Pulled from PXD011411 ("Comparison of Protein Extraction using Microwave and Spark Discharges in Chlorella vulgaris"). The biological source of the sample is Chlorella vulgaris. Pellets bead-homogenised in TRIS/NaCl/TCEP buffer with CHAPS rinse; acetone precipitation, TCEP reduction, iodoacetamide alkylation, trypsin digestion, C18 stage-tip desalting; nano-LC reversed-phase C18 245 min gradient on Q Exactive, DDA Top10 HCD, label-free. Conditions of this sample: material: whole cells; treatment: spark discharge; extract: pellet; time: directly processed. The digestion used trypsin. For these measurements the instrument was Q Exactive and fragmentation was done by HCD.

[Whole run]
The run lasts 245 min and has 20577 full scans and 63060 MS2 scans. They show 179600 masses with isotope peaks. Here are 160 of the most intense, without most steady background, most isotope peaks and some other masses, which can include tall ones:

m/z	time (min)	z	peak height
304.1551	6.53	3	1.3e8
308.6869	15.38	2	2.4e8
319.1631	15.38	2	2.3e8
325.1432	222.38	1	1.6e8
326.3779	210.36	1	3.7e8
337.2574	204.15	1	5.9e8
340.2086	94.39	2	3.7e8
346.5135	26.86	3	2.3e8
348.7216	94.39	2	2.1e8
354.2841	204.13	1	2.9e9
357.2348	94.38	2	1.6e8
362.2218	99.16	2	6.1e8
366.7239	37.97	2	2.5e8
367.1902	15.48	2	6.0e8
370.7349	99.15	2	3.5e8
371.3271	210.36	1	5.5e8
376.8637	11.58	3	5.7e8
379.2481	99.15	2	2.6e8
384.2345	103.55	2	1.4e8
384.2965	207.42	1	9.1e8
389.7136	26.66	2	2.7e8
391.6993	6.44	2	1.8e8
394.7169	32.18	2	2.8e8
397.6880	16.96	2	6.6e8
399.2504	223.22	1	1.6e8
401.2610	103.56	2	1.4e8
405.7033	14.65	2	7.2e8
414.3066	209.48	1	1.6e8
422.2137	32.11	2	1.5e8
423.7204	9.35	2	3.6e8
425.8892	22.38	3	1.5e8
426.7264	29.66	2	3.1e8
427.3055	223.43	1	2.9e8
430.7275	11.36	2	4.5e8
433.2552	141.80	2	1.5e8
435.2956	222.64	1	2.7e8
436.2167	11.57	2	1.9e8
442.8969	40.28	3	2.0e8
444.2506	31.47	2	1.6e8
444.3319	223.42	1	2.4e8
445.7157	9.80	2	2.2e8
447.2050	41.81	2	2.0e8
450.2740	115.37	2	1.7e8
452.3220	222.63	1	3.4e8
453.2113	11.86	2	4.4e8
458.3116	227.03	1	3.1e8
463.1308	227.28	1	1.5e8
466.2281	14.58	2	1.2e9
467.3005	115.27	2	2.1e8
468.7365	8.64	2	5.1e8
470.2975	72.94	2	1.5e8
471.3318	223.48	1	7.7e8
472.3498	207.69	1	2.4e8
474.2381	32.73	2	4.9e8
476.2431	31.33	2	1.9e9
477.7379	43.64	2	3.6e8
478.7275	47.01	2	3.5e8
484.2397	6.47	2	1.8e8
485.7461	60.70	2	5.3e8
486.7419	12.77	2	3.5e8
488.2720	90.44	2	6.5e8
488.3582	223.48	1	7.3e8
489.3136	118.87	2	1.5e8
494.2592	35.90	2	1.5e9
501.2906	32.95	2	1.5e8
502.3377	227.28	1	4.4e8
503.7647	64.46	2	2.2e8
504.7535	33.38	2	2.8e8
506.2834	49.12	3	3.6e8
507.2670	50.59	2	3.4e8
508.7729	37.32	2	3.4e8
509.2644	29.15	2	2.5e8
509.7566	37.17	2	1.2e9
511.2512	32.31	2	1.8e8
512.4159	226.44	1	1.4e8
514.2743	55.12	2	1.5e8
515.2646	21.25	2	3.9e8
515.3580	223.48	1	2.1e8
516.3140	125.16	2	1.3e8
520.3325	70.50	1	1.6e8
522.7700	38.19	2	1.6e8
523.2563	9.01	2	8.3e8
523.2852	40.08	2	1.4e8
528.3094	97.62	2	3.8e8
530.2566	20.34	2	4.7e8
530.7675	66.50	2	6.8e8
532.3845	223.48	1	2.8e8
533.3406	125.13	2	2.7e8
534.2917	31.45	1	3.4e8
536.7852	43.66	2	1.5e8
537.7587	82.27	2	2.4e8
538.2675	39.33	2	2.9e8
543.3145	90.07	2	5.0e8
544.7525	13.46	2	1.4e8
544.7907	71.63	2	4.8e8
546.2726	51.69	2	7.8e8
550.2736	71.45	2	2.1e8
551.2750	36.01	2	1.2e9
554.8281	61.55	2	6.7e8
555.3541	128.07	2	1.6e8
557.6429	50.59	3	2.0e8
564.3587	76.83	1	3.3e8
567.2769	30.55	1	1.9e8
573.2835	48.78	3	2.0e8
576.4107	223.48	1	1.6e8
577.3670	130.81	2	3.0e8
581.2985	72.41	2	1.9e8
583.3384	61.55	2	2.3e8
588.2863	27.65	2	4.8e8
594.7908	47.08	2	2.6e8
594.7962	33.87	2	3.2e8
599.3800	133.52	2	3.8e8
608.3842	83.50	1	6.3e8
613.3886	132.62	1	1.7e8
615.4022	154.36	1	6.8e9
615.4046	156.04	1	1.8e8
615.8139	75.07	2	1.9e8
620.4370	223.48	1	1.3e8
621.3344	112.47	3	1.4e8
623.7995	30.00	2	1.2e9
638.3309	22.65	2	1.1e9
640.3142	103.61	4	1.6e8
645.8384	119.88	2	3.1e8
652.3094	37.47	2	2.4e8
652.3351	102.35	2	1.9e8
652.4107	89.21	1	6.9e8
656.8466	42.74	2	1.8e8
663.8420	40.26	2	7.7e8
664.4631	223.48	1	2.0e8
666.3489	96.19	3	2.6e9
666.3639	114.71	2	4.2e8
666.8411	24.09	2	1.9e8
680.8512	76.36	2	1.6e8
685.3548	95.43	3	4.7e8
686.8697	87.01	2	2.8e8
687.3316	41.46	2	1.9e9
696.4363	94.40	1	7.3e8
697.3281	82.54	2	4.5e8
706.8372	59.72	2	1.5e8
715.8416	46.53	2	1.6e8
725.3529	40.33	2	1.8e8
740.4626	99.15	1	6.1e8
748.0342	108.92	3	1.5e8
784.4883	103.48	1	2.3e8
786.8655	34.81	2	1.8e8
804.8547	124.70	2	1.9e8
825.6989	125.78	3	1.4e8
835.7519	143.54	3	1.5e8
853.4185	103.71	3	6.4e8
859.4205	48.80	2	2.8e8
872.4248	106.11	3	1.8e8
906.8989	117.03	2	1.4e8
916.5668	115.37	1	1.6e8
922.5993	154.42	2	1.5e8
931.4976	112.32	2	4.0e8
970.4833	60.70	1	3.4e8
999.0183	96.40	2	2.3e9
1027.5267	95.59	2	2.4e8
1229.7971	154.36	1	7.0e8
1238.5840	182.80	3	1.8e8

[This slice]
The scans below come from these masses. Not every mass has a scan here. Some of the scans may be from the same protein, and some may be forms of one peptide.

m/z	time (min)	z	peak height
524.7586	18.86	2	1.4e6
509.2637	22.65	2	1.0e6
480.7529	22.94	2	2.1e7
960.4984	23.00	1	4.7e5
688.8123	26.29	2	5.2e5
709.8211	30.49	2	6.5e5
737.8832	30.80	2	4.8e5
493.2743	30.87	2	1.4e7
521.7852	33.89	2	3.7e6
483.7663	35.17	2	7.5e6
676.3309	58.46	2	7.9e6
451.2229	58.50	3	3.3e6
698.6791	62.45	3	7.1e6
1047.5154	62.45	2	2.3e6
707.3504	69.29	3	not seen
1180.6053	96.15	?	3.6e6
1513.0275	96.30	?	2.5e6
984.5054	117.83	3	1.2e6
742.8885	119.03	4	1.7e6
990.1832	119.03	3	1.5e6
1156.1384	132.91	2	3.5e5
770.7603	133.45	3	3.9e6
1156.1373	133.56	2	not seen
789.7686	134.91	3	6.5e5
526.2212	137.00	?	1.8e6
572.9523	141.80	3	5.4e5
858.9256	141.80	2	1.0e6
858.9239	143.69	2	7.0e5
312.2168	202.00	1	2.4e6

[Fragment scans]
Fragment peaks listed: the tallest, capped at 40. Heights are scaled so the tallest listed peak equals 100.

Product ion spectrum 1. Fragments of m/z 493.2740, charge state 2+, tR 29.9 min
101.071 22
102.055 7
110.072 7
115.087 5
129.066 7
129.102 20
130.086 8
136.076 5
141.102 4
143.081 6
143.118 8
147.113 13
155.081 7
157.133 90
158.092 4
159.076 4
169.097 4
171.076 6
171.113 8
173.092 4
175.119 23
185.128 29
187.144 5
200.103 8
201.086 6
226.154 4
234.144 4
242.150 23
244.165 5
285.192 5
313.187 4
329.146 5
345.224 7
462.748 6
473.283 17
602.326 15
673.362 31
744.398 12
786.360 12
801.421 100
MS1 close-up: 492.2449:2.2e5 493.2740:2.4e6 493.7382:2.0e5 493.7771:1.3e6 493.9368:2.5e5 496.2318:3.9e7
Marked peaks: {"175.119": "y1", "345.224": "y3", "473.283": "y4", "602.326": "y5", "673.362": "y6", "744.398": "y7", "801.421": "y8", "185.128": "b2", "242.150": "b3", "313.187": "b4", "158.092": "y1-NH3", "157.133": "a2", "285.192": "a4", "115.087": "AA-CO internal", "129.066": "GA internal", "143.081": "AA internal", "143.118": "LG-CO internal", "171.113": "LG internal", "173.092": "AE-CO internal", "200.103": "QA internal", "201.086": "AE internal", "329.146": "AEQ internal", "101.071": "imm(Q)", "102.055": "imm(E)"}
Interpretation: ALGAAEQAVR [0.99]
Protein: Uncharacterized protein (D9Q98_008985, A0A9D4TGZ0)

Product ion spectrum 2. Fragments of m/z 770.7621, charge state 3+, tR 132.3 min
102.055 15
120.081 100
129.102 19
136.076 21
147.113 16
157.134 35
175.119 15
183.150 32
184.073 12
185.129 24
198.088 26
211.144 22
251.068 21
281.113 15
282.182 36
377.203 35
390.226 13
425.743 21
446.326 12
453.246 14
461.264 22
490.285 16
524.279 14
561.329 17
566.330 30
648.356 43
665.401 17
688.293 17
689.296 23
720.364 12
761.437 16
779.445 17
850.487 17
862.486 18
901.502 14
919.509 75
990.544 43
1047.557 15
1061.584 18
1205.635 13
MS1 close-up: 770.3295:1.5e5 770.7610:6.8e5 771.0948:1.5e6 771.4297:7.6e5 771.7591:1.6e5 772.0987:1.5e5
Marked peaks: {"147.113": "y1", "377.203": "y3", "490.285": "y4", "561.329": "y5", "648.356": "y6", "761.437": "y7", "862.486": "y8", "919.509": "y9", "990.544": "y10", "1061.584": "y11", "1205.635": "y13", "185.129": "b2", "282.182": "b3", "129.102": "y1-H2O", "901.502": "y9-H2O", "157.134": "a2", "183.150": "LP-CO internal", "211.144": "LP internal", "453.246": "PLAGN internal", "566.330": "PLAGNI internal", "102.055": "imm(E)"}
Interpretation: ALPLAGNIVGGAAGSAAGTLSALTEK [0.99]
Protein: Uncharacterized protein (D9Q98_008985, A0A9D4TGZ0)

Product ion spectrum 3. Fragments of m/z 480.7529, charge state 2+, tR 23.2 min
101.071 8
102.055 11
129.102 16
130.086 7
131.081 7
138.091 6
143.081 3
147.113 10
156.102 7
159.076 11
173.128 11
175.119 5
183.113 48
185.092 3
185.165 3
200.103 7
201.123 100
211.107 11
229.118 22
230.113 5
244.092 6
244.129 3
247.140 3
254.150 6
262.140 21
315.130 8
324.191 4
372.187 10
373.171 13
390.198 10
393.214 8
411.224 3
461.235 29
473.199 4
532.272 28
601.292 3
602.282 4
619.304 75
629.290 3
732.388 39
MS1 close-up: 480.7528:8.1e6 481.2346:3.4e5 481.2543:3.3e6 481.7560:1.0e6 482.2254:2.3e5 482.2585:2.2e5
Marked peaks: {"147.113": "y1", "262.140": "y2", "390.198": "y3", "461.235": "y4", "532.272": "y5", "619.304": "y6", "732.388": "y7", "229.118": "b2", "129.102": "y1-H2O", "130.086": "y1-NH3", "244.129": "y2-H2O", "372.187": "y3-H2O", "373.171": "y3-NH3", "601.292": "y6-H2O", "602.282": "y6-NH3", "211.107": "b2-H2O", "324.191": "b3-H2O", "411.224": "b4-H2O", "102.055": "a1", "201.123": "a2", "131.081": "SA-CO internal", "143.081": "AA internal", "159.076": "SA internal", "200.103": "AQ internal", "230.113": "SAA internal", "244.092": "QD internal", "315.130": "AQD internal", "101.071": "imm(Q)"}
Interpretation: EVLSAAQDK [0.99]
Protein: Uncharacterized protein (D9Q98_008985, A0A9D4TGZ0)

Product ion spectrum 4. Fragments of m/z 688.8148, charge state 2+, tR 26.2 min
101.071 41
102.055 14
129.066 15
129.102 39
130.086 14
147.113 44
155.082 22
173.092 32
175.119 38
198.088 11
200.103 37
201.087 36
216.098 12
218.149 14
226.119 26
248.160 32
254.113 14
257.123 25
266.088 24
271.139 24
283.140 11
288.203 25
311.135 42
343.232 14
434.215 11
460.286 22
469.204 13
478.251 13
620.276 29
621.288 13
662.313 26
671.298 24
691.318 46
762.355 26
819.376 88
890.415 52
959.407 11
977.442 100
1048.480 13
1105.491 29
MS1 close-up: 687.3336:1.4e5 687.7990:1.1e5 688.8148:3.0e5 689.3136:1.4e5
Marked peaks: {"175.119": "y1", "434.215": "y4", "620.276": "y6", "691.318": "y7", "762.355": "y8", "819.376": "y9", "890.415": "y10", "977.442": "y11", "1048.480": "y12", "1105.491": "y13", "201.087": "b2", "254.113": "b3-H2O", "311.135": "b4-H2O", "469.204": "b6-H2O", "102.055": "a1", "173.092": "a2", "101.071": "AG-CO internal", "129.066": "AG internal", "198.088": "GAS-H2O internal", "200.103": "AAG internal", "216.098": "GAS internal", "257.123": "GAAG internal", "271.139": "AAGA internal"}
Interpretation: EAAGASAGAAGEGAMR [0.99]
Protein: Uncharacterized protein (D9Q98_008985, A0A9D4TGZ0)

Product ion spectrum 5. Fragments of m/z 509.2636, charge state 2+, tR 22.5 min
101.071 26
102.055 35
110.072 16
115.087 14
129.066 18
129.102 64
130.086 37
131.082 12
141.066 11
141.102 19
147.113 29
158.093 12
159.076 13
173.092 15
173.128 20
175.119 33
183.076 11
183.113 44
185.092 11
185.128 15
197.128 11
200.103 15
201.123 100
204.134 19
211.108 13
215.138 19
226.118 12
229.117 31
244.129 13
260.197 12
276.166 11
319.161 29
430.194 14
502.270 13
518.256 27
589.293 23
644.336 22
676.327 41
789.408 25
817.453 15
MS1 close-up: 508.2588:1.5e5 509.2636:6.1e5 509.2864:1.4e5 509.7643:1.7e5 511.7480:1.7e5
Compared with scan 3, this peptide measures about 57.02 Da heavier. Shared peaks include that scan's b2 and y1. Moved by the same mass: that scan's y2 to 319.161, y4 to 518.256, y5 to 589.293, y6 to 676.327, y7 to 789.408.
Marked peaks: {"147.113": "y1", "319.161": "y2", "518.256": "y4", "589.293": "y5", "676.327": "y6", "789.408": "y7", "229.117": "b2", "129.102": "y1-H2O", "130.086": "y1-NH3", "430.194": "y3-NH3", "211.108": "b2-H2O", "102.055": "a1", "201.123": "a2", "131.082": "SA-CO internal", "141.066": "SA-H2O internal", "159.076": "SA internal", "200.103": "AQ internal", "101.071": "imm(Q)"}
Interpretation: EVLSAAQD[Carbamidomethyl]K [0.75]
Protein: Uncharacterized protein (D9Q98_008985, A0A9D4TGZ0), if the peptide is right

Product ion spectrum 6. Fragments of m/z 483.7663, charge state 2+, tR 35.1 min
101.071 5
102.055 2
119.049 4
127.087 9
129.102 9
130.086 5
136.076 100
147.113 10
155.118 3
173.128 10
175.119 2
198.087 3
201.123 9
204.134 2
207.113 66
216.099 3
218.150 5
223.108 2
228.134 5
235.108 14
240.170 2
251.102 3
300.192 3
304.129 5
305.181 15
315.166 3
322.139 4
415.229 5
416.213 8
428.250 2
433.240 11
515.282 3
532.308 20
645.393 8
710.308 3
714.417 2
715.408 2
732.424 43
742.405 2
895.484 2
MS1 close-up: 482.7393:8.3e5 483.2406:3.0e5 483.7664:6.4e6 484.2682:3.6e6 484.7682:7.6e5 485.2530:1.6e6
Marked peaks: {"147.113": "y1", "218.150": "y2", "305.181": "y3", "433.240": "y4", "532.308": "y5", "645.393": "y6", "732.424": "y7", "895.484": "y8", "235.108": "b2", "322.139": "b3", "129.102": "y1-H2O", "130.086": "y1-NH3", "201.123": "y2-NH3", "415.229": "y4-H2O", "416.213": "y4-NH3", "515.282": "y5-NH3", "714.417": "y7-H2O", "304.129": "b3-H2O", "207.113": "a2", "198.087": "QS-H2O internal", "216.099": "QS internal", "223.108": "YS-CO internal", "228.134": "VQ internal", "251.102": "YS internal", "300.192": "SLV internal", "315.166": "VQS internal", "428.250": "SLVQ internal", "101.071": "imm(Q)", "136.076": "imm(Y)"}
Interpretation: AYSLVQSAK [0.99]
Protein: Uncharacterized protein (D9Q98_008985, A0A9D4TGZ0)

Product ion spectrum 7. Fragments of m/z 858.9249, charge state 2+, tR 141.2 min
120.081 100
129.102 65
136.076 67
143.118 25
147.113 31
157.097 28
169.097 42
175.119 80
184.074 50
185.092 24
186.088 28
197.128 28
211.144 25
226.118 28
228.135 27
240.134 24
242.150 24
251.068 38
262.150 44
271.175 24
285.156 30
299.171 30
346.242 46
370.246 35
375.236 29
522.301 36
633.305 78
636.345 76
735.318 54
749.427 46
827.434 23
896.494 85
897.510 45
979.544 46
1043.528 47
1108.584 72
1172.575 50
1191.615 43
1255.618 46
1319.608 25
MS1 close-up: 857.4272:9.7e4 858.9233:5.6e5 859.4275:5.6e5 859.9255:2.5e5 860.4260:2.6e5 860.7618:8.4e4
Marked peaks: {"175.119": "y1", "262.150": "y2", "375.236": "y3", "522.301": "y4", "636.345": "y5", "749.427": "y6", "896.494": "y7", "1043.528": "y8", "1172.575": "y9", "1319.608": "y10", "157.097": "b2", "228.135": "b3", "285.156": "b4", "1255.618": "y10-CH4SO", "129.102": "a2", "186.088": "GAG internal", "242.150": "AGL internal", "299.171": "GAGL internal", "120.081": "imm(F)"}
Interpretation: VGAGLM[Oxidation]EM[Oxidation]FLNFLSR [0.99]
Protein: Uncharacterized protein (D9Q98_008985, A0A9D4TGZ0)

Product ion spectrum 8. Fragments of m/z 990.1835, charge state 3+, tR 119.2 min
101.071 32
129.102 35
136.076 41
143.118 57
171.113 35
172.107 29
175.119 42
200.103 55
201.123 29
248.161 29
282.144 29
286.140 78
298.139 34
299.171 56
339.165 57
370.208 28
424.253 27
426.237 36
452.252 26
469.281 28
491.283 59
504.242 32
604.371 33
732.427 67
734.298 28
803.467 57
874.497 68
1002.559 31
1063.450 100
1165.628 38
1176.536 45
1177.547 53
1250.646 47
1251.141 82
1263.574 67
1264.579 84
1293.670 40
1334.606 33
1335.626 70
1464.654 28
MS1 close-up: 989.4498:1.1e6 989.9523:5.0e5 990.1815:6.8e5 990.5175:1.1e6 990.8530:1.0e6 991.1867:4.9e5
Marked peaks: {"248.161": "y2", "491.283": "y5", "604.371": "y6", "732.427": "y8", "803.467": "y9", "874.497": "y10", "1002.559": "y11", "1165.628": "y12", "1293.670": "y14", "1250.646": "y26^2", "200.103": "b2", "299.171": "b3", "469.281": "b5", "129.102": "y1-H2O", "282.144": "b3-NH3", "339.165": "b4-NH3", "452.252": "b5-NH3", "101.071": "a1", "172.107": "a2", "143.118": "AV-CO internal", "171.113": "AV internal", "201.123": "IS internal", "286.140": "VGE internal", "298.139": "PAE internal", "426.237": "PAEK internal", "136.076": "imm(Y)", "1251.141": "y26^2 13C"}
Interpretation: QAVGLPAEKPVGEAAQEGAYQAAGAISGVTK [0.90]
Protein: Uncharacterized protein (D9Q98_008985, A0A9D4TGZ0)

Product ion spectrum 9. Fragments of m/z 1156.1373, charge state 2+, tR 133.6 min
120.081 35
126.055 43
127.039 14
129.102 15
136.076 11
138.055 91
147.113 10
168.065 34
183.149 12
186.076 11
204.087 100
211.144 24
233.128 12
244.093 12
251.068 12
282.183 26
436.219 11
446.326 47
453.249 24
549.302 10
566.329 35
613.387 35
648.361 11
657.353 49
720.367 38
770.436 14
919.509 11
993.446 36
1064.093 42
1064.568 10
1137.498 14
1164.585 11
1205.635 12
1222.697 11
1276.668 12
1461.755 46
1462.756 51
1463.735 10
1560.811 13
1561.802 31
Marked peaks: {"147.113": "y1", "648.361": "y6", "919.509": "y9", "1205.635": "y13", "1276.668": "y14", "1461.755": "y17", "1560.811": "y18", "282.183": "b3", "129.102": "y1-H2O", "1462.756": "y17 13C", "1561.802": "y18 13C"}
Interpretation: ALPLAGNIVGGAAGSAAGTLSALTEK at M+1 [0.90]
Protein: Uncharacterized protein (D9Q98_008985, A0A9D4TGZ0)

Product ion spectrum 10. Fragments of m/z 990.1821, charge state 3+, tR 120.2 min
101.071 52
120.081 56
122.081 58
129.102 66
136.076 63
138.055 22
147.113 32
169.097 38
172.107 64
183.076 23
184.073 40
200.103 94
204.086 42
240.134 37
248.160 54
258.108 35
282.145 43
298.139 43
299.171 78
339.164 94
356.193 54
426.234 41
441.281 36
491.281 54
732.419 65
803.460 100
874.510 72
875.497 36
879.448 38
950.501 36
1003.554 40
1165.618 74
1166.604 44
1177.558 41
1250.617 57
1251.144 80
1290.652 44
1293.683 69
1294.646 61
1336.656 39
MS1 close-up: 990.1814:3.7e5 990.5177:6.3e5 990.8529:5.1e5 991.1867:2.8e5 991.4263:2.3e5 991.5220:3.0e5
Same precursor as scan 8. Shared peaks include scan 8's b3, y2, y5, y8, y9, y10, y12 and y14.
Marked peaks: {"147.113": "y1", "248.160": "y2", "491.281": "y5", "732.419": "y8", "803.460": "y9", "874.510": "y10", "1165.618": "y12", "1293.683": "y14", "1166.604": "y24^2", "1250.617": "y26^2", "200.103": "b2", "299.171": "b3", "356.193": "b4", "129.102": "y1-H2O", "183.076": "b2-NH3", "282.145": "b3-NH3", "339.164": "b4-NH3", "101.071": "a1", "172.107": "a2", "169.097": "PA internal", "258.108": "QE internal", "298.139": "PAE internal", "426.234": "PAEK internal", "136.076": "imm(Y)"}
Interpretation: QAVGLPAEKPVGEAAQEGAYQAAGAISGVTK [0.90]
Protein: Uncharacterized protein (D9Q98_008985, A0A9D4TGZ0)

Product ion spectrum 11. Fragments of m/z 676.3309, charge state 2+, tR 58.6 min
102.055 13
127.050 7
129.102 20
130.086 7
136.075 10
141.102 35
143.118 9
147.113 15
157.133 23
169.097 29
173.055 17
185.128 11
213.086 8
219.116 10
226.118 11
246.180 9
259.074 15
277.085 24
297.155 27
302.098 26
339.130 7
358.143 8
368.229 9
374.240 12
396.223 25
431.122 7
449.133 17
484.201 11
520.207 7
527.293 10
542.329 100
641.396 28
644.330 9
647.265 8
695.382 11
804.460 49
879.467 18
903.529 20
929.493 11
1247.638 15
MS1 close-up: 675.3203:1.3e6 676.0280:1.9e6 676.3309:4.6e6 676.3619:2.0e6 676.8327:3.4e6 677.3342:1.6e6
Marked peaks: {"147.113": "y1", "246.180": "y2", "374.240": "y4", "542.329": "y6", "641.396": "y7", "804.460": "y8", "903.529": "y9", "173.055": "b2", "302.098": "b3", "449.133": "b4", "129.102": "y1-H2O", "130.086": "y1-NH3", "431.122": "b4-H2O", "484.201": "b5-CH4SO", "647.265": "b6-CH4SO", "644.330": "prec-CH4SO^2", "141.102": "PA-CO internal", "169.097": "PA internal", "226.118": "PAG internal", "259.074": "EM[Oxidation]-H2O internal", "277.085": "EM[Oxidation] internal", "297.155": "PAGA internal", "396.223": "PAGAV internal", "102.055": "imm(E)", "136.075": "imm(Y)"}
Interpretation: GDEM[Oxidation]VYVPAGAVK [0.99]
Protein: Uncharacterized protein (D9Q98_008985, A0A9D4TGZ0)

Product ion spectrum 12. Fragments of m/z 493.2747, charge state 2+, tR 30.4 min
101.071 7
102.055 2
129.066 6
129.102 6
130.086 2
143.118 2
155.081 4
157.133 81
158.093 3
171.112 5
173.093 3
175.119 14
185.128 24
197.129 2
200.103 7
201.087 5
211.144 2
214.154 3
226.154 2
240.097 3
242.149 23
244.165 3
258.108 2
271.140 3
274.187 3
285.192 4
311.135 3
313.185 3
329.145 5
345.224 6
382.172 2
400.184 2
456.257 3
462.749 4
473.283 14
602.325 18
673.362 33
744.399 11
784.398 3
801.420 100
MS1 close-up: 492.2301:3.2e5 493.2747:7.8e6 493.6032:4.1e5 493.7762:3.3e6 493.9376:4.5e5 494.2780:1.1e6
The same precursor as scan 1. Shared peaks include that scan's b4, y1, y3, y4, y5, y6, y7 and y8.
Marked peaks: {"175.119": "y1", "274.187": "y2", "345.224": "y3", "473.283": "y4", "602.325": "y5", "673.362": "y6", "744.399": "y7", "801.420": "y8", "185.128": "b2", "242.149": "b3", "313.185": "b4", "158.093": "y1-NH3", "456.257": "y4-NH3", "784.398": "y8-NH3", "157.133": "a2", "214.154": "a3", "285.192": "a4", "129.066": "GA internal", "143.118": "LG-CO internal", "171.112": "LG internal", "173.093": "AE-CO internal", "200.103": "QA internal", "201.087": "AE internal", "240.097": "EQ-H2O internal", "258.108": "EQ internal", "311.135": "AEQ-H2O internal", "329.145": "AEQ internal", "400.184": "AAEQ internal", "101.071": "imm(Q)", "102.055": "imm(E)"}
Interpretation: ALGAAEQAVR [0.99]
Protein: Uncharacterized protein (D9Q98_008985, A0A9D4TGZ0)

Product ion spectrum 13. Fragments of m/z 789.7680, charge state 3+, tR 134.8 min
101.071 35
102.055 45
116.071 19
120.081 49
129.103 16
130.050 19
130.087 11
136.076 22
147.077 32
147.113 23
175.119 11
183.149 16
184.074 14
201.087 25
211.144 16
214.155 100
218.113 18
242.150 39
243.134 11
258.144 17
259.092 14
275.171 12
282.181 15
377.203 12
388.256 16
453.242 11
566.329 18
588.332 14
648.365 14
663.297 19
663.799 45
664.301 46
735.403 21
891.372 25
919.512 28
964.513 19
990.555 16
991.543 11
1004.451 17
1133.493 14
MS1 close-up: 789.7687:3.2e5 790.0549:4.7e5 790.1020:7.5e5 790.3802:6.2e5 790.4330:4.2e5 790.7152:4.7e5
Marked peaks: {"147.113": "y1", "377.203": "y3", "648.365": "y6", "919.512": "y9", "990.555": "y10", "242.150": "b2", "129.103": "y1-H2O", "130.087": "y1-NH3", "258.144": "y2-H2O", "101.071": "a1", "214.155": "a2", "282.181": "PLA internal", "566.329": "PLAGNI internal", "102.055": "imm(E)"}
Interpretation: [Carbamidomethyl]-ALPLAGNIVGGAAGSAAGTLSALTEK [0.30]
Protein: Uncharacterized protein (D9Q98_008985, A0A9D4TGZ0), if the peptide is right

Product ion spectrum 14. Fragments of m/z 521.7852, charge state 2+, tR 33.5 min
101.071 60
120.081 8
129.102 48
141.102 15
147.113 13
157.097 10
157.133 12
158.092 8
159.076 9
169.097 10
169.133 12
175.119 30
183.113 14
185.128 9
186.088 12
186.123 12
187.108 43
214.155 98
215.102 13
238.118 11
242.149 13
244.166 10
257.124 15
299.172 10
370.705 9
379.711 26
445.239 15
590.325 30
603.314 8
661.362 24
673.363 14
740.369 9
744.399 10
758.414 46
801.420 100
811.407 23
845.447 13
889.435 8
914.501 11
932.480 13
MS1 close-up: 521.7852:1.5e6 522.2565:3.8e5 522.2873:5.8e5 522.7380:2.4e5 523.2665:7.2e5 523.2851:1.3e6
Against scan 12, the neutral mass is about 57.02 Da heavier. Recurring here: scan 12's y1, y6, y7 and y8. Shifted by that mass: that scan's b2 to 242.149, b3 to 299.172.
Marked peaks: {"175.119": "y1", "673.363": "y6", "744.399": "y7", "801.420": "y8", "914.501": "y9", "242.149": "b2", "299.172": "b3", "158.092": "y1-NH3", "101.071": "a1", "214.155": "a2"}
Interpretation: [Carbamidomethyl]-ALGAAEQAVR [0.80]
Protein: Uncharacterized protein (D9Q98_008985, A0A9D4TGZ0), if the peptide is right

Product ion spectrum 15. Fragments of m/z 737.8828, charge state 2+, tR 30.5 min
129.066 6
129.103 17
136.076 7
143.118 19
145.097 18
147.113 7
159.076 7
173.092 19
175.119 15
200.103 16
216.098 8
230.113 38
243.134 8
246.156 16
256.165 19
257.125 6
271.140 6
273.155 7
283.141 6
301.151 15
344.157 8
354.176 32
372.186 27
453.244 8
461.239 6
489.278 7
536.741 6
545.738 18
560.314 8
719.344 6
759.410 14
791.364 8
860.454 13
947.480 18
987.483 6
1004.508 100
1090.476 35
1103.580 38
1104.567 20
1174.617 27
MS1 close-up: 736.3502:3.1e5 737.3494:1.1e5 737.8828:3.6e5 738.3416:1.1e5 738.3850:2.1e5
Marked peaks: {"175.119": "y1", "489.278": "y5", "560.314": "y6", "759.410": "y8", "860.454": "y9", "947.480": "y10", "1004.508": "y11", "1103.580": "y12", "1174.617": "y13", "173.092": "b2", "230.113": "b3", "301.151": "b4", "372.186": "b5", "987.483": "y11-NH3", "283.141": "b4-H2O", "354.176": "b5-H2O", "453.244": "b6-H2O", "145.097": "a2", "273.155": "a4", "129.066": "AG internal", "159.076": "TG internal", "200.103": "QA internal", "216.098": "TGG internal", "271.140": "QAA internal"}
Interpretation: TAGAAVGSTQAATGGVR [0.99]
Protein: Uncharacterized protein (D9Q98_008985, A0A9D4TGZ0)

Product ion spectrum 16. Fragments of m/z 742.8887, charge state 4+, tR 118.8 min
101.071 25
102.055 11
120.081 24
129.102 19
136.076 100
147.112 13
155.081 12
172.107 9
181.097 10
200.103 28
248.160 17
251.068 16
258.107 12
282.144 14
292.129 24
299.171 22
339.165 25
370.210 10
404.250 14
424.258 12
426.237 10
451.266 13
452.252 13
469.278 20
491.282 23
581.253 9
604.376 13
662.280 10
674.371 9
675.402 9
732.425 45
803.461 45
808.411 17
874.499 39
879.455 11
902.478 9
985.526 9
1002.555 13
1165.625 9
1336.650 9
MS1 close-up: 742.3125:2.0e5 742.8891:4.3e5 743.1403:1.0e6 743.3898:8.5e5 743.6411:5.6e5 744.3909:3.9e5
Same neutral mass as scan 10, in a different charge state. Shared peaks include that scan's b3, y1, y2, y5, y8, y9, y10 and y12.
Marked peaks: {"147.112": "y1", "248.160": "y2", "404.250": "y4", "491.282": "y5", "675.402": "y7", "732.425": "y8", "803.461": "y9", "874.499": "y10", "1002.555": "y11", "1165.625": "y12", "200.103": "b2", "299.171": "b3", "469.278": "b5", "674.371": "b14^2", "129.102": "y1-H2O", "985.526": "y11-NH3", "282.144": "b3-NH3", "339.165": "b4-NH3", "451.266": "b5-H2O", "452.252": "b5-NH3", "101.071": "a1", "172.107": "a2", "258.107": "QE internal", "292.129": "YQ internal", "426.237": "PAEK internal", "102.055": "imm(E)", "136.076": "imm(Y)"}
Interpretation: QAVGLPAEKPVGEAAQEGAYQAAGAISGVTK [0.99]
Protein: Uncharacterized protein (D9Q98_008985, A0A9D4TGZ0)

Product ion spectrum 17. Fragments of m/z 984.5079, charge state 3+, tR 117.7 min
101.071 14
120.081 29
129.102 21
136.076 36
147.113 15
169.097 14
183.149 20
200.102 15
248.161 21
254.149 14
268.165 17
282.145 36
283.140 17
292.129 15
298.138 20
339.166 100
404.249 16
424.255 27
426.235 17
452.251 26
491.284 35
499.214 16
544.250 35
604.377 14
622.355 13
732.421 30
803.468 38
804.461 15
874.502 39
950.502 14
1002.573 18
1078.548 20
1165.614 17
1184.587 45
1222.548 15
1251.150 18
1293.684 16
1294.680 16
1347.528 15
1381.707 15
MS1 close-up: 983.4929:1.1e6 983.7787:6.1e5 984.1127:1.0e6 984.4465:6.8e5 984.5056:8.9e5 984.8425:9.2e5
Against scan 10, this peptide measures about 17.02 Da lighter. Recurring here: scan 10's y1, y2, y5, y8, y9, y10, y12 and y14. Moved by the same mass: scan 10's b3 to 282.145, b4 to 339.166.
Marked peaks: {"147.113": "y1", "248.161": "y2", "404.249": "y4", "491.284": "y5", "604.377": "y6", "732.421": "y8", "803.468": "y9", "874.502": "y10", "1002.573": "y11", "1165.614": "y12", "1293.684": "y14", "282.145": "b3", "339.166": "b4", "452.251": "b5", "129.102": "y1-H2O", "254.149": "a3", "424.255": "a5", "169.097": "PA internal", "200.102": "AQ internal", "268.165": "GLP internal", "292.129": "YQ internal", "298.138": "PAE internal", "426.235": "PAEK internal", "622.355": "PAEKPV internal", "101.071": "imm(Q)", "136.076": "imm(Y)", "1294.680": "y14 13C"}
Interpretation: [Gln->pyro-Glu]-QAVGLPAEKPVGEAAQEGAYQAAGAISGVTK [0.90]
Protein: Uncharacterized protein (D9Q98_008985, A0A9D4TGZ0)

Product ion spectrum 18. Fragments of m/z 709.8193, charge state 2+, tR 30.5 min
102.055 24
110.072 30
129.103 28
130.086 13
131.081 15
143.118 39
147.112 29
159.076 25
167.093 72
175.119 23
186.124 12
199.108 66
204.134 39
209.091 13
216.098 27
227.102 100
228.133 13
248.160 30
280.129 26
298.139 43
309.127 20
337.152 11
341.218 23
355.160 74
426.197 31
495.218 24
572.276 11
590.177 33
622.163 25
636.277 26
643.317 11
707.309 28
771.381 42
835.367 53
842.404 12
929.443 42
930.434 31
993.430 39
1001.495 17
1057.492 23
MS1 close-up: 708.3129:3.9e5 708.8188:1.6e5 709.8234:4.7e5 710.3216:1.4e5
Marked peaks: {"175.119": "y1", "636.277": "y6", "707.309": "y7", "835.367": "y9", "993.430": "y11", "227.102": "b2", "298.139": "b3", "355.160": "b4", "426.197": "b5", "572.276": "y6-CH4SO", "643.317": "y7-CH4SO", "842.404": "y10-CH4SO", "929.443": "y11-CH4SO", "1057.492": "y13-CH4SO", "209.091": "b2-H2O", "280.129": "b3-H2O", "337.152": "b4-H2O", "495.218": "b6-H2O", "199.108": "a2", "131.081": "AS-CO internal", "159.076": "AS internal", "216.098": "GAS internal", "102.055": "imm(E)"}
Interpretation: [Delta:H(2)C(2)]-EAAGASAGAAGEGAM[Oxidation]R [0.90]
Protein: Uncharacterized protein (D9Q98_008985, A0A9D4TGZ0)

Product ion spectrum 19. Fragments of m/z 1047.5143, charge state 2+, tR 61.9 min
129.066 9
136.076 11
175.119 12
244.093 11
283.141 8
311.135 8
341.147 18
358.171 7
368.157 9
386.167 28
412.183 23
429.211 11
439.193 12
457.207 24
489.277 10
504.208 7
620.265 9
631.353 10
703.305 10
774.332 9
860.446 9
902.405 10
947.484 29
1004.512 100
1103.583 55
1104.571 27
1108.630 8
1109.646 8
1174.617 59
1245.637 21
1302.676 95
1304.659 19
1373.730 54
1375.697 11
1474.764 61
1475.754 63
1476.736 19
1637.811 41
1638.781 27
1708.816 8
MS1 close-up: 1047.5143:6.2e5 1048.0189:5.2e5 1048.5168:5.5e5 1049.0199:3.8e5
Compared with scan 15, this peptide measures about 619.26 Da heavier. Shared peaks include that scan's y1, y5, y9, y10, y11, y12 and y13.
Marked peaks: {"175.119": "y1", "489.277": "y5", "631.353": "y7", "860.446": "y9", "947.484": "y10", "1004.512": "y11", "1103.583": "y12", "1174.617": "y13", "1245.637": "y14", "1302.676": "y15", "1373.730": "y16", "1474.764": "y17", "1637.811": "y18", "129.066": "b2", "386.167": "b5", "457.207": "b6", "620.265": "b7", "368.157": "b5-H2O", "439.193": "b6-H2O", "703.305": "b8-H2O", "774.332": "b9-H2O", "902.405": "b11-H2O", "358.171": "a5", "429.211": "a6", "244.093": "GEG internal", "136.076": "imm(Y)"}
Interpretation: AGEGAAYTAGAAVGSTQAATGGVR [0.99]
Protein: Uncharacterized protein (D9Q98_008985, A0A9D4TGZ0)

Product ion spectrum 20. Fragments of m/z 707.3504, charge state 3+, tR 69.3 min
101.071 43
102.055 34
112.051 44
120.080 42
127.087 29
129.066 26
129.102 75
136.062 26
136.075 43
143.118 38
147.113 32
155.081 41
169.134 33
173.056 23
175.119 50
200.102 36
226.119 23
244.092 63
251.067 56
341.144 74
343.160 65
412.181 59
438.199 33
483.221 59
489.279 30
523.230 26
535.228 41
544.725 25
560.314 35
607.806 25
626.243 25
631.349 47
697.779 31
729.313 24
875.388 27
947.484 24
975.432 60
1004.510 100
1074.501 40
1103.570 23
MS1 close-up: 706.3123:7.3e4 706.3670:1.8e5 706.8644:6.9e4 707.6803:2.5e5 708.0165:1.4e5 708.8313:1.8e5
Relative to scan 19, the neutral mass is about 26.02 Da heavier. The peaks in common include that scan's y1, y5, y7, y10, y11 and y12. Shifted by that mass: that scan's b2 to 155.081, b5 to 412.181, b6 to 483.221.
Marked peaks: {"175.119": "y1", "489.279": "y5", "560.314": "y6", "631.349": "y7", "947.484": "y10", "1004.510": "y11", "1103.570": "y12", "155.081": "b2", "341.144": "b4", "412.181": "b5", "483.221": "b6", "875.388": "b10", "729.313": "b8-H2O", "127.087": "a2", "129.066": "GA internal", "200.102": "QA internal", "244.092": "GEG internal", "101.071": "imm(Q)", "102.055": "imm(E)", "136.075": "imm(Y)"}
Interpretation: [Delta:H(2)C(2)]-AGEGAAYTAGAAVGSTQAATGGVR [0.90]
Protein: Uncharacterized protein (D9Q98_008985, A0A9D4TGZ0)

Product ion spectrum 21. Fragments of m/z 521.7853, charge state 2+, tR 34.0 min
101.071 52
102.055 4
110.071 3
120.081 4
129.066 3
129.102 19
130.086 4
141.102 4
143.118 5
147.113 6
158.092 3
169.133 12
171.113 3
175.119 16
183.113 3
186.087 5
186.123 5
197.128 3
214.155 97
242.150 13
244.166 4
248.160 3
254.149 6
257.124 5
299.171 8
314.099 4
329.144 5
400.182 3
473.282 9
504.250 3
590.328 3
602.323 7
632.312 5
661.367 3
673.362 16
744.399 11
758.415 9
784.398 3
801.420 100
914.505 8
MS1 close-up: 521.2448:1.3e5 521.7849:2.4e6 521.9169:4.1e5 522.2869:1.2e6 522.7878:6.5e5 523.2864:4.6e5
Compared with scan 12, the neutral mass is about 57.02 Da heavier. Shared peaks include scan 12's y1, y4, y5, y6, y7 and y8. Moved by the same mass: scan 12's b2 to 242.150, b3 to 299.171.
Marked peaks: {"175.119": "y1", "473.282": "y4", "602.323": "y5", "673.362": "y6", "744.399": "y7", "801.420": "y8", "914.505": "y9", "129.066": "b1", "242.150": "b2", "299.171": "b3", "158.092": "y1-NH3", "784.398": "y8-NH3", "101.071": "a1", "214.155": "a2", "143.118": "LG-CO internal", "171.113": "LG internal", "329.144": "AEQ internal", "400.182": "AAEQ internal", "102.055": "imm(E)"}
Interpretation: [Carbamidomethyl]-ALGAAEQAVR [0.85]
Protein: Uncharacterized protein (D9Q98_008985, A0A9D4TGZ0)

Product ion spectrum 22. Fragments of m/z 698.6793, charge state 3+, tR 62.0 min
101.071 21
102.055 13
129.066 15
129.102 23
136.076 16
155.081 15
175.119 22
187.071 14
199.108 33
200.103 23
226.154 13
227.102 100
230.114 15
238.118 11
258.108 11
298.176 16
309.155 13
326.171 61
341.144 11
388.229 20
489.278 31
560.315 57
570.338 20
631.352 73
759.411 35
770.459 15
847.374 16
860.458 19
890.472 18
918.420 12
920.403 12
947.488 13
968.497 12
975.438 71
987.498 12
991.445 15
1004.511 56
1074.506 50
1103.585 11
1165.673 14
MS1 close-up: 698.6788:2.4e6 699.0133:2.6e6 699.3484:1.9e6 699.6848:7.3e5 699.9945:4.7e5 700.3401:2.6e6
Same neutral mass as scan 19, in a different charge state and at about the same time. The peaks in common include scan 19's b2, y1, y5, y7, y9, y10, y11 and y12.
Marked peaks: {"175.119": "y1", "388.229": "y4", "489.278": "y5", "560.315": "y6", "631.352": "y7", "759.411": "y8", "860.458": "y9", "947.488": "y10", "1004.511": "y11", "1103.585": "y12", "129.066": "b2", "258.108": "b3", "920.403": "b11", "991.445": "b12", "101.071": "a2", "230.114": "a3", "187.071": "GE internal", "200.103": "QA internal", "102.055": "imm(E)", "136.076": "imm(Y)"}
Interpretation: AGEGAAYTAGAAVGSTQAATGGVR [0.99]
Protein: Uncharacterized protein (D9Q98_008985, A0A9D4TGZ0)

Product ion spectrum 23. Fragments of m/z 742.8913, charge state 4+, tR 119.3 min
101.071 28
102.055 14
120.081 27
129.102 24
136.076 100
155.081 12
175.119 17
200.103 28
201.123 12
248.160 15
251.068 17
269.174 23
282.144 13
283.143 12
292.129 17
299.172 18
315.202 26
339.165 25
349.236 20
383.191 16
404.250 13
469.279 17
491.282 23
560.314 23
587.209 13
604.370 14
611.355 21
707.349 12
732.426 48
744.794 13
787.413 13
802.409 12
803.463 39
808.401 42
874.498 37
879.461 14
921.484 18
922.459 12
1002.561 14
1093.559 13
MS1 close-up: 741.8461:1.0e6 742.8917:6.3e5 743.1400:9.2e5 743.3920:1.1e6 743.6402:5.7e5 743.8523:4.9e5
The same neutral mass as scan 8, at another charge and at about the same time. Recurring here: that scan's b5, y2, y5, y6, y8, y9, y10 and y11.
Marked peaks: {"248.160": "y2", "404.250": "y4", "491.282": "y5", "604.370": "y6", "732.426": "y8", "803.463": "y9", "874.498": "y10", "1002.561": "y11", "200.103": "b2", "299.172": "b3", "469.279": "b5", "129.102": "y1-H2O", "802.409": "y17-H2O^2", "1093.559": "y23-NH3^2", "282.144": "b3-NH3", "339.165": "b4-NH3", "101.071": "a1", "201.123": "IS internal", "292.129": "YQ internal", "383.191": "PVGE internal", "102.055": "imm(E)", "136.076": "imm(Y)"}
Interpretation: QAVGLPAEKPVGEAAQEGAYQAAGAISGVTK [0.90]
Protein: Uncharacterized protein (D9Q98_008985, A0A9D4TGZ0)

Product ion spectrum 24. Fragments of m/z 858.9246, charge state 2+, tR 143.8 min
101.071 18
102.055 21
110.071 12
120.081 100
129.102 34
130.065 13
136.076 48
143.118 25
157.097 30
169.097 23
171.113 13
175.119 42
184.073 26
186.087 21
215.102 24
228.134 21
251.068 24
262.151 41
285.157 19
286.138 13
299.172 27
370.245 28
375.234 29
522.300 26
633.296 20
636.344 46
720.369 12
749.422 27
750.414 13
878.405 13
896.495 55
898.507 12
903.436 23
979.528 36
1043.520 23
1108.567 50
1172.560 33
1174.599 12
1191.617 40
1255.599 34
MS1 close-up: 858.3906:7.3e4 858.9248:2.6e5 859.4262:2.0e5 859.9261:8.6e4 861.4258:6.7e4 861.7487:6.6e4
The same precursor as scan 7, but 3 min later. The peaks in common include that scan's y2, y3, y4, y5, y6, y7, y8 and y9.
Marked peaks: {"175.119": "y1", "262.151": "y2", "375.234": "y3", "522.300": "y4", "636.344": "y5", "749.422": "y6", "896.495": "y7", "1043.520": "y8", "1172.560": "y9", "157.097": "b2", "228.134": "b3", "285.157": "b4", "979.528": "y8-CH4SO", "129.102": "a2", "143.118": "GL-CO internal", "171.113": "GL internal", "186.087": "GAG internal", "299.172": "GAGL internal", "102.055": "imm(E)", "120.081": "imm(F)"}
Interpretation: VGAGLM[Oxidation]EM[Oxidation]FLNFLSR [0.99]
Protein: Uncharacterized protein (D9Q98_008985, A0A9D4TGZ0)

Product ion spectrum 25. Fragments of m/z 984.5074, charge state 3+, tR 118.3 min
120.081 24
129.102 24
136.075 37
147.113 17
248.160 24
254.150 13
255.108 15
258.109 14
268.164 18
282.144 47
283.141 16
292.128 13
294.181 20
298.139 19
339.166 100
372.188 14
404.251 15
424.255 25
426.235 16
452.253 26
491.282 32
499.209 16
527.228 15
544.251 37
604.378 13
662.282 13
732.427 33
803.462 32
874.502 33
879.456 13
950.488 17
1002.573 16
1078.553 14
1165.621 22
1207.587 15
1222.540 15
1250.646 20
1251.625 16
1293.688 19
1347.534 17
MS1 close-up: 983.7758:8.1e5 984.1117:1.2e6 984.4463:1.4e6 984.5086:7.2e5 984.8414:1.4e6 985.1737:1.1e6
Same precursor as scan 17. The peaks in common include that scan's y4, y5, y8, y9, y10, y11, y12 and y14.
Marked peaks: {"147.113": "y1", "248.160": "y2", "404.251": "y4", "491.282": "y5", "732.427": "y8", "803.462": "y9", "874.502": "y10", "1002.573": "y11", "1165.621": "y12", "1293.688": "y14", "1250.646": "y26^2", "282.144": "b3", "339.166": "b4", "452.253": "b5", "129.102": "y1-H2O", "254.150": "a3", "424.255": "a5", "258.109": "QE internal", "268.164": "GLP internal", "292.128": "YQ internal", "298.139": "PAE internal", "426.235": "PAEK internal", "136.075": "imm(Y)"}
Interpretation: [Gln->pyro-Glu]-QAVGLPAEKPVGEAAQEGAYQAAGAISGVTK [0.90]
Protein: Uncharacterized protein (D9Q98_008985, A0A9D4TGZ0)

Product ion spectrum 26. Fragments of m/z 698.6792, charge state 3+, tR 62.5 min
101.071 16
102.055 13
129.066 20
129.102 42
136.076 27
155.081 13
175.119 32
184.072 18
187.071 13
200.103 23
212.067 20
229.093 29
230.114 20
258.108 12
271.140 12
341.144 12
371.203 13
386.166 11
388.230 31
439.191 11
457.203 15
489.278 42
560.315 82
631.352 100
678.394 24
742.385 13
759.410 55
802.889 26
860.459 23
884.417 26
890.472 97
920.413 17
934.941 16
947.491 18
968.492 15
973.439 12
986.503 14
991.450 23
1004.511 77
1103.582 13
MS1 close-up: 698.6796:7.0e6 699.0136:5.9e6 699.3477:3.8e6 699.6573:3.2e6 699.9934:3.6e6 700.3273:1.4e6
Same precursor as scan 22. The peaks in common include that scan's y5, y6, y7, y8, y9, y10, y11 and y12.
Marked peaks: {"175.119": "y1", "388.230": "y4", "489.278": "y5", "560.315": "y6", "631.352": "y7", "759.410": "y8", "860.459": "y9", "947.491": "y10", "1004.511": "y11", "1103.582": "y12", "129.066": "b2", "258.108": "b3", "386.166": "b5", "457.203": "b6", "920.413": "b11", "991.450": "b12", "371.203": "y4-NH3", "742.385": "y8-NH3", "986.503": "y11-H2O", "439.191": "b6-H2O", "973.439": "b12-H2O", "101.071": "a2", "230.114": "a3", "187.071": "GE internal", "200.103": "QA internal", "271.140": "QAA internal", "102.055": "imm(E)", "136.076": "imm(Y)"}
Interpretation: AGEGAAYTAGAAVGSTQAATGGVR [0.99]
Protein: Uncharacterized protein (D9Q98_008985, A0A9D4TGZ0)

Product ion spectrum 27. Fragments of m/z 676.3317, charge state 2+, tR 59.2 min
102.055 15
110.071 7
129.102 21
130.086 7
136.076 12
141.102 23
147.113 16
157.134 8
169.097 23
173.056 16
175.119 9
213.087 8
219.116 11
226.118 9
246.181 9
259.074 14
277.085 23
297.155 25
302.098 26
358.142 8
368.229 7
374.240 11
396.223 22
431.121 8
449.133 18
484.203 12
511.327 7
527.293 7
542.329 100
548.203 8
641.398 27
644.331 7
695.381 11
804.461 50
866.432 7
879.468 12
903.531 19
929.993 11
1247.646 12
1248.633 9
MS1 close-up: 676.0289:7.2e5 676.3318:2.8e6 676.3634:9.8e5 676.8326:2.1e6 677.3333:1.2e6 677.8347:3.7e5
The same precursor as scan 11. The peaks in common include that scan's b4, y1, y2, y4, y6, y7, y8 and y9.
Marked peaks: {"147.113": "y1", "246.181": "y2", "374.240": "y4", "542.329": "y6", "641.398": "y7", "804.461": "y8", "903.531": "y9", "173.056": "b2", "302.098": "b3", "449.133": "b4", "548.203": "b5", "129.102": "y1-H2O", "130.086": "y1-NH3", "431.121": "b4-H2O", "484.203": "b5-CH4SO", "644.331": "prec-CH4SO^2", "141.102": "PA-CO internal", "169.097": "PA internal", "226.118": "PAG internal", "259.074": "EM[Oxidation]-H2O internal", "277.085": "EM[Oxidation] internal", "297.155": "PAGA internal", "396.223": "PAGAV internal", "102.055": "imm(E)", "136.076": "imm(Y)"}
Interpretation: GDEM[Oxidation]VYVPAGAVK [0.99]
Protein: Uncharacterized protein (D9Q98_008985, A0A9D4TGZ0)

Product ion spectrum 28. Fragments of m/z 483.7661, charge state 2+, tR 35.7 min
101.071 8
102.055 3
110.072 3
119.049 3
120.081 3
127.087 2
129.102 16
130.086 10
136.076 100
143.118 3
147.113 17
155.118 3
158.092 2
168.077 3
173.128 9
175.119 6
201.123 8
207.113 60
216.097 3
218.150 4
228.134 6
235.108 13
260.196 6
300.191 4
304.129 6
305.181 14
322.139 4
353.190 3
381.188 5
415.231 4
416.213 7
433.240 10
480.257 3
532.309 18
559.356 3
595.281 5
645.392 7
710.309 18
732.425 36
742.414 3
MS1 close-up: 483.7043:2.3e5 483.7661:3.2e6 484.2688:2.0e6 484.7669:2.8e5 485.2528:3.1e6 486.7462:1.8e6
Same precursor as scan 6. Recurring here: scan 6's b3, y1, y2, y3, y4, y5, y6 and y7.
Marked peaks: {"147.113": "y1", "218.150": "y2", "305.181": "y3", "433.240": "y4", "532.309": "y5", "645.392": "y6", "732.425": "y7", "235.108": "b2", "322.139": "b3", "129.102": "y1-H2O", "130.086": "y1-NH3", "201.123": "y2-NH3", "415.231": "y4-H2O", "416.213": "y4-NH3", "304.129": "b3-H2O", "207.113": "a2", "216.097": "QS internal", "228.134": "VQ internal", "300.191": "SLV internal", "101.071": "imm(Q)", "136.076": "imm(Y)"}
Interpretation: AYSLVQSAK [0.99]
Protein: Uncharacterized protein (D9Q98_008985, A0A9D4TGZ0)

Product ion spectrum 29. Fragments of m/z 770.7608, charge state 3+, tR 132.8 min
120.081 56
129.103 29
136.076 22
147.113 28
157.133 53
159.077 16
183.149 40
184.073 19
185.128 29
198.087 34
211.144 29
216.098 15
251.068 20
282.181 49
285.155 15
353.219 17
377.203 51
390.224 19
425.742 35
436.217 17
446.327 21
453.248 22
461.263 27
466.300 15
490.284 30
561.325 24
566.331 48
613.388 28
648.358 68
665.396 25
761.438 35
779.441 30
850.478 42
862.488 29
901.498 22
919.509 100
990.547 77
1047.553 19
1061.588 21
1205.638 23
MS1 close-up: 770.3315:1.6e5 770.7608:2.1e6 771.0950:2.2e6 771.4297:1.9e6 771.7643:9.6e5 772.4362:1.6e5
Same precursor as scan 2. Shared peaks include scan 2's y5, y6, y7, y8, y9, y10, y11 and y13.
Marked peaks: {"147.113": "y1", "377.203": "y3", "490.284": "y4", "561.325": "y5", "648.358": "y6", "761.438": "y7", "862.488": "y8", "919.509": "y9", "990.547": "y10", "1061.588": "y11", "1205.638": "y13", "185.128": "b2", "282.181": "b3", "466.300": "b5", "129.103": "y1-H2O", "901.498": "y9-H2O", "157.133": "a2", "159.077": "SA internal", "183.149": "LP-CO internal", "198.087": "AGS-H2O internal", "211.144": "LP internal", "216.098": "AGS internal", "285.155": "GNI internal", "453.248": "PLAGN internal", "566.331": "PLAGNI internal"}
Interpretation: ALPLAGNIVGGAAGSAAGTLSALTEK [0.99]
Protein: Uncharacterized protein (D9Q98_008985, A0A9D4TGZ0)

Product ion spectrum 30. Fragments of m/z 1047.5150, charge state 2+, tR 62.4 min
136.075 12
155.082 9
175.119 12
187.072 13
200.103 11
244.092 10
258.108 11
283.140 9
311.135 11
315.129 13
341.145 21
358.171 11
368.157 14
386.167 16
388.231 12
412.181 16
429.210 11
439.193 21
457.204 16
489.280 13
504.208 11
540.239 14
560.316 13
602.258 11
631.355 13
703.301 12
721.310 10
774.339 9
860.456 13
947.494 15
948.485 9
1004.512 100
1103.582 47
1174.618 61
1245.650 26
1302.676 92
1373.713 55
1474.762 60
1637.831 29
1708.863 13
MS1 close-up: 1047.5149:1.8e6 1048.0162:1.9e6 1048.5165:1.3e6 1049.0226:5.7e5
Same neutral mass as scan 26, at another charge and at about the same time. Shared peaks include scan 26's y4, y5, y6, y7, y9, y10, y11 and y12.
Marked peaks: {"175.119": "y1", "388.231": "y4", "489.280": "y5", "560.316": "y6", "631.355": "y7", "860.456": "y9", "947.494": "y10", "1004.512": "y11", "1103.582": "y12", "1174.618": "y13", "1245.650": "y14", "1302.676": "y15", "1373.713": "y16", "1474.762": "y17", "1637.831": "y18", "1708.863": "y19", "258.108": "b3", "315.129": "b4", "386.167": "b5", "457.204": "b6", "721.310": "b8", "368.157": "b5-H2O", "439.193": "b6-H2O", "602.258": "b7-H2O", "703.301": "b8-H2O", "774.339": "b9-H2O", "358.171": "a5", "429.210": "a6", "187.072": "GE internal", "200.103": "QA internal", "244.092": "GEG internal", "136.075": "imm(Y)"}
Interpretation: AGEGAAYTAGAAVGSTQAATGGVR [0.99]
Protein: Uncharacterized protein (D9Q98_008985, A0A9D4TGZ0)

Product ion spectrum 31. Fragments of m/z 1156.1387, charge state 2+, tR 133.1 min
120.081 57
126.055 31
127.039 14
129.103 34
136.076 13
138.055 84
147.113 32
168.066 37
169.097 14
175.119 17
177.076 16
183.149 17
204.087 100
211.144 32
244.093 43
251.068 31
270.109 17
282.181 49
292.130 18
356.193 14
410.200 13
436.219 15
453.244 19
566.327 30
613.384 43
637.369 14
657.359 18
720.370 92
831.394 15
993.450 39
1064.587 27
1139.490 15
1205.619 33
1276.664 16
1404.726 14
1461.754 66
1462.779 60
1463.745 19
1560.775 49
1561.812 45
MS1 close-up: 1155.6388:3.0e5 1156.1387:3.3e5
Marked peaks: {"147.113": "y1", "1205.619": "y13", "1276.664": "y14", "1404.726": "y16", "1461.754": "y17", "282.181": "b3", "637.369": "b7", "129.103": "y1-H2O"}
Interpretation: ALPLAGNIVGGAAGSAAGTLSALTEK at M+1 [0.90]
Protein: Uncharacterized protein (D9Q98_008985, A0A9D4TGZ0)

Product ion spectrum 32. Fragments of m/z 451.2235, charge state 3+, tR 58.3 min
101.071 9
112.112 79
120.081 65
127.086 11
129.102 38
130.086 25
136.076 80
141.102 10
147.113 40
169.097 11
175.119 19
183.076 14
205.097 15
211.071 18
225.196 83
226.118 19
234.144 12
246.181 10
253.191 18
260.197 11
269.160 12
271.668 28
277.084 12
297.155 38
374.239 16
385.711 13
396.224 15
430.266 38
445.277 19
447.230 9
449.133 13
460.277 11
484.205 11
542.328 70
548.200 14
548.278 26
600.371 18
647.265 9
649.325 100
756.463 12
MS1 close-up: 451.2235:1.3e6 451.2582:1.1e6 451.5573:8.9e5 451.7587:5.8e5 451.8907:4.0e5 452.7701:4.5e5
The same neutral mass as scan 27, in a different charge state. The peaks in common include scan 27's b4, b5, y1, y2, y4 and y6.
Marked peaks: {"147.113": "y1", "246.181": "y2", "374.239": "y4", "445.277": "y5", "542.328": "y6", "271.668": "y6^2", "449.133": "b4", "548.200": "b5", "129.102": "y1-H2O", "130.086": "y1-NH3", "484.205": "b5-CH4SO", "647.265": "b6-CH4SO", "226.118": "PAG internal", "297.155": "PAGA internal", "396.224": "PAGAV internal", "136.076": "imm(Y)"}
Interpretation: GDEM[Oxidation]VYVPAGAVK [0.99]
Protein: Uncharacterized protein (D9Q98_008985, A0A9D4TGZ0)

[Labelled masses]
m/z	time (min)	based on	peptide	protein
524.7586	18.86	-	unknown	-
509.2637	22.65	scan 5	EVLSAAQD[Carbamidomethyl]K (uncertain)	Uncharacterized protein (A0A9D4TGZ0), if the peptide is right
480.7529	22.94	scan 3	EVLSAAQDK	Uncharacterized protein (A0A9D4TGZ0)
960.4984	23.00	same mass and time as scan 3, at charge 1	EVLSAAQDK	Uncharacterized protein (A0A9D4TGZ0)
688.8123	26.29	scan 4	EAAGASAGAAGEGAMR	Uncharacterized protein (A0A9D4TGZ0)
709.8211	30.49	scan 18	[Delta:H(2)C(2)]-EAAGASAGAAGEGAM[Oxidation]R	Uncharacterized protein (A0A9D4TGZ0)
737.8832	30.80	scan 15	TAGAAVGSTQAATGGVR	Uncharacterized protein (A0A9D4TGZ0)
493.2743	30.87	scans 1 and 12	ALGAAEQAVR	Uncharacterized protein (A0A9D4TGZ0)
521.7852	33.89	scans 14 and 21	[Carbamidomethyl]-ALGAAEQAVR	Uncharacterized protein (A0A9D4TGZ0)
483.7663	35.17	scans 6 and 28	AYSLVQSAK	Uncharacterized protein (A0A9D4TGZ0)
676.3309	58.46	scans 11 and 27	GDEM[Oxidation]VYVPAGAVK	Uncharacterized protein (A0A9D4TGZ0)
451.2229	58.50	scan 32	GDEM[Oxidation]VYVPAGAVK	Uncharacterized protein (A0A9D4TGZ0)
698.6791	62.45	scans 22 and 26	AGEGAAYTAGAAVGSTQAATGGVR	Uncharacterized protein (A0A9D4TGZ0)
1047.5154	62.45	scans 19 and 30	AGEGAAYTAGAAVGSTQAATGGVR	Uncharacterized protein (A0A9D4TGZ0)
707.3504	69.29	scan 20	[Delta:H(2)C(2)]-AGEGAAYTAGAAVGSTQAATGGVR	Uncharacterized protein (A0A9D4TGZ0)
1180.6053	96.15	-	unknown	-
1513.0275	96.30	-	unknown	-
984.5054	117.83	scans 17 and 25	[Gln->pyro-Glu]-QAVGLPAEKPVGEAAQEGAYQAAGAISGVTK	Uncharacterized protein (A0A9D4TGZ0)
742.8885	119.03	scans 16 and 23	QAVGLPAEKPVGEAAQEGAYQAAGAISGVTK	Uncharacterized protein (A0A9D4TGZ0)
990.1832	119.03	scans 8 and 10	QAVGLPAEKPVGEAAQEGAYQAAGAISGVTK	Uncharacterized protein (A0A9D4TGZ0)
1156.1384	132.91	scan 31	ALPLAGNIVGGAAGSAAGTLSALTEK at M+1	Uncharacterized protein (A0A9D4TGZ0)
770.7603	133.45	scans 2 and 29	ALPLAGNIVGGAAGSAAGTLSALTEK	Uncharacterized protein (A0A9D4TGZ0)
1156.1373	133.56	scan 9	ALPLAGNIVGGAAGSAAGTLSALTEK at M+1	Uncharacterized protein (A0A9D4TGZ0)
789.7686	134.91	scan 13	[Carbamidomethyl]-ALPLAGNIVGGAAGSAAGTLSALTEK (only a guess)	Uncharacterized protein (A0A9D4TGZ0), if the peptide is right
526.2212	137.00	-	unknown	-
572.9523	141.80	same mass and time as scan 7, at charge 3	VGAGLM[Oxidation]EM[Oxidation]FLNFLSR	Uncharacterized protein (A0A9D4TGZ0)
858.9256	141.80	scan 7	VGAGLM[Oxidation]EM[Oxidation]FLNFLSR	Uncharacterized protein (A0A9D4TGZ0)
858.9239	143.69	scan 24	VGAGLM[Oxidation]EM[Oxidation]FLNFLSR	Uncharacterized protein (A0A9D4TGZ0)
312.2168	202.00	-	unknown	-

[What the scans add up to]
- Scans 1, 2, 3, 4, 6, 7, 8, 9, 10, 11, 12, 15, 16, 17, 18, 19, 20, 21, 22, 23, 24, 25, 26, 27, 28, 29, 30, 31 and 32: 10 peptides of Uncharacterized protein (D9Q98_008985, A0A9D4TGZ0). These scans cover residues 92-131, 137-146, 154-166, 192-240, 246-271 and 297-311 of its 864 residues. Scans 5, 13 and 14 may belong here too.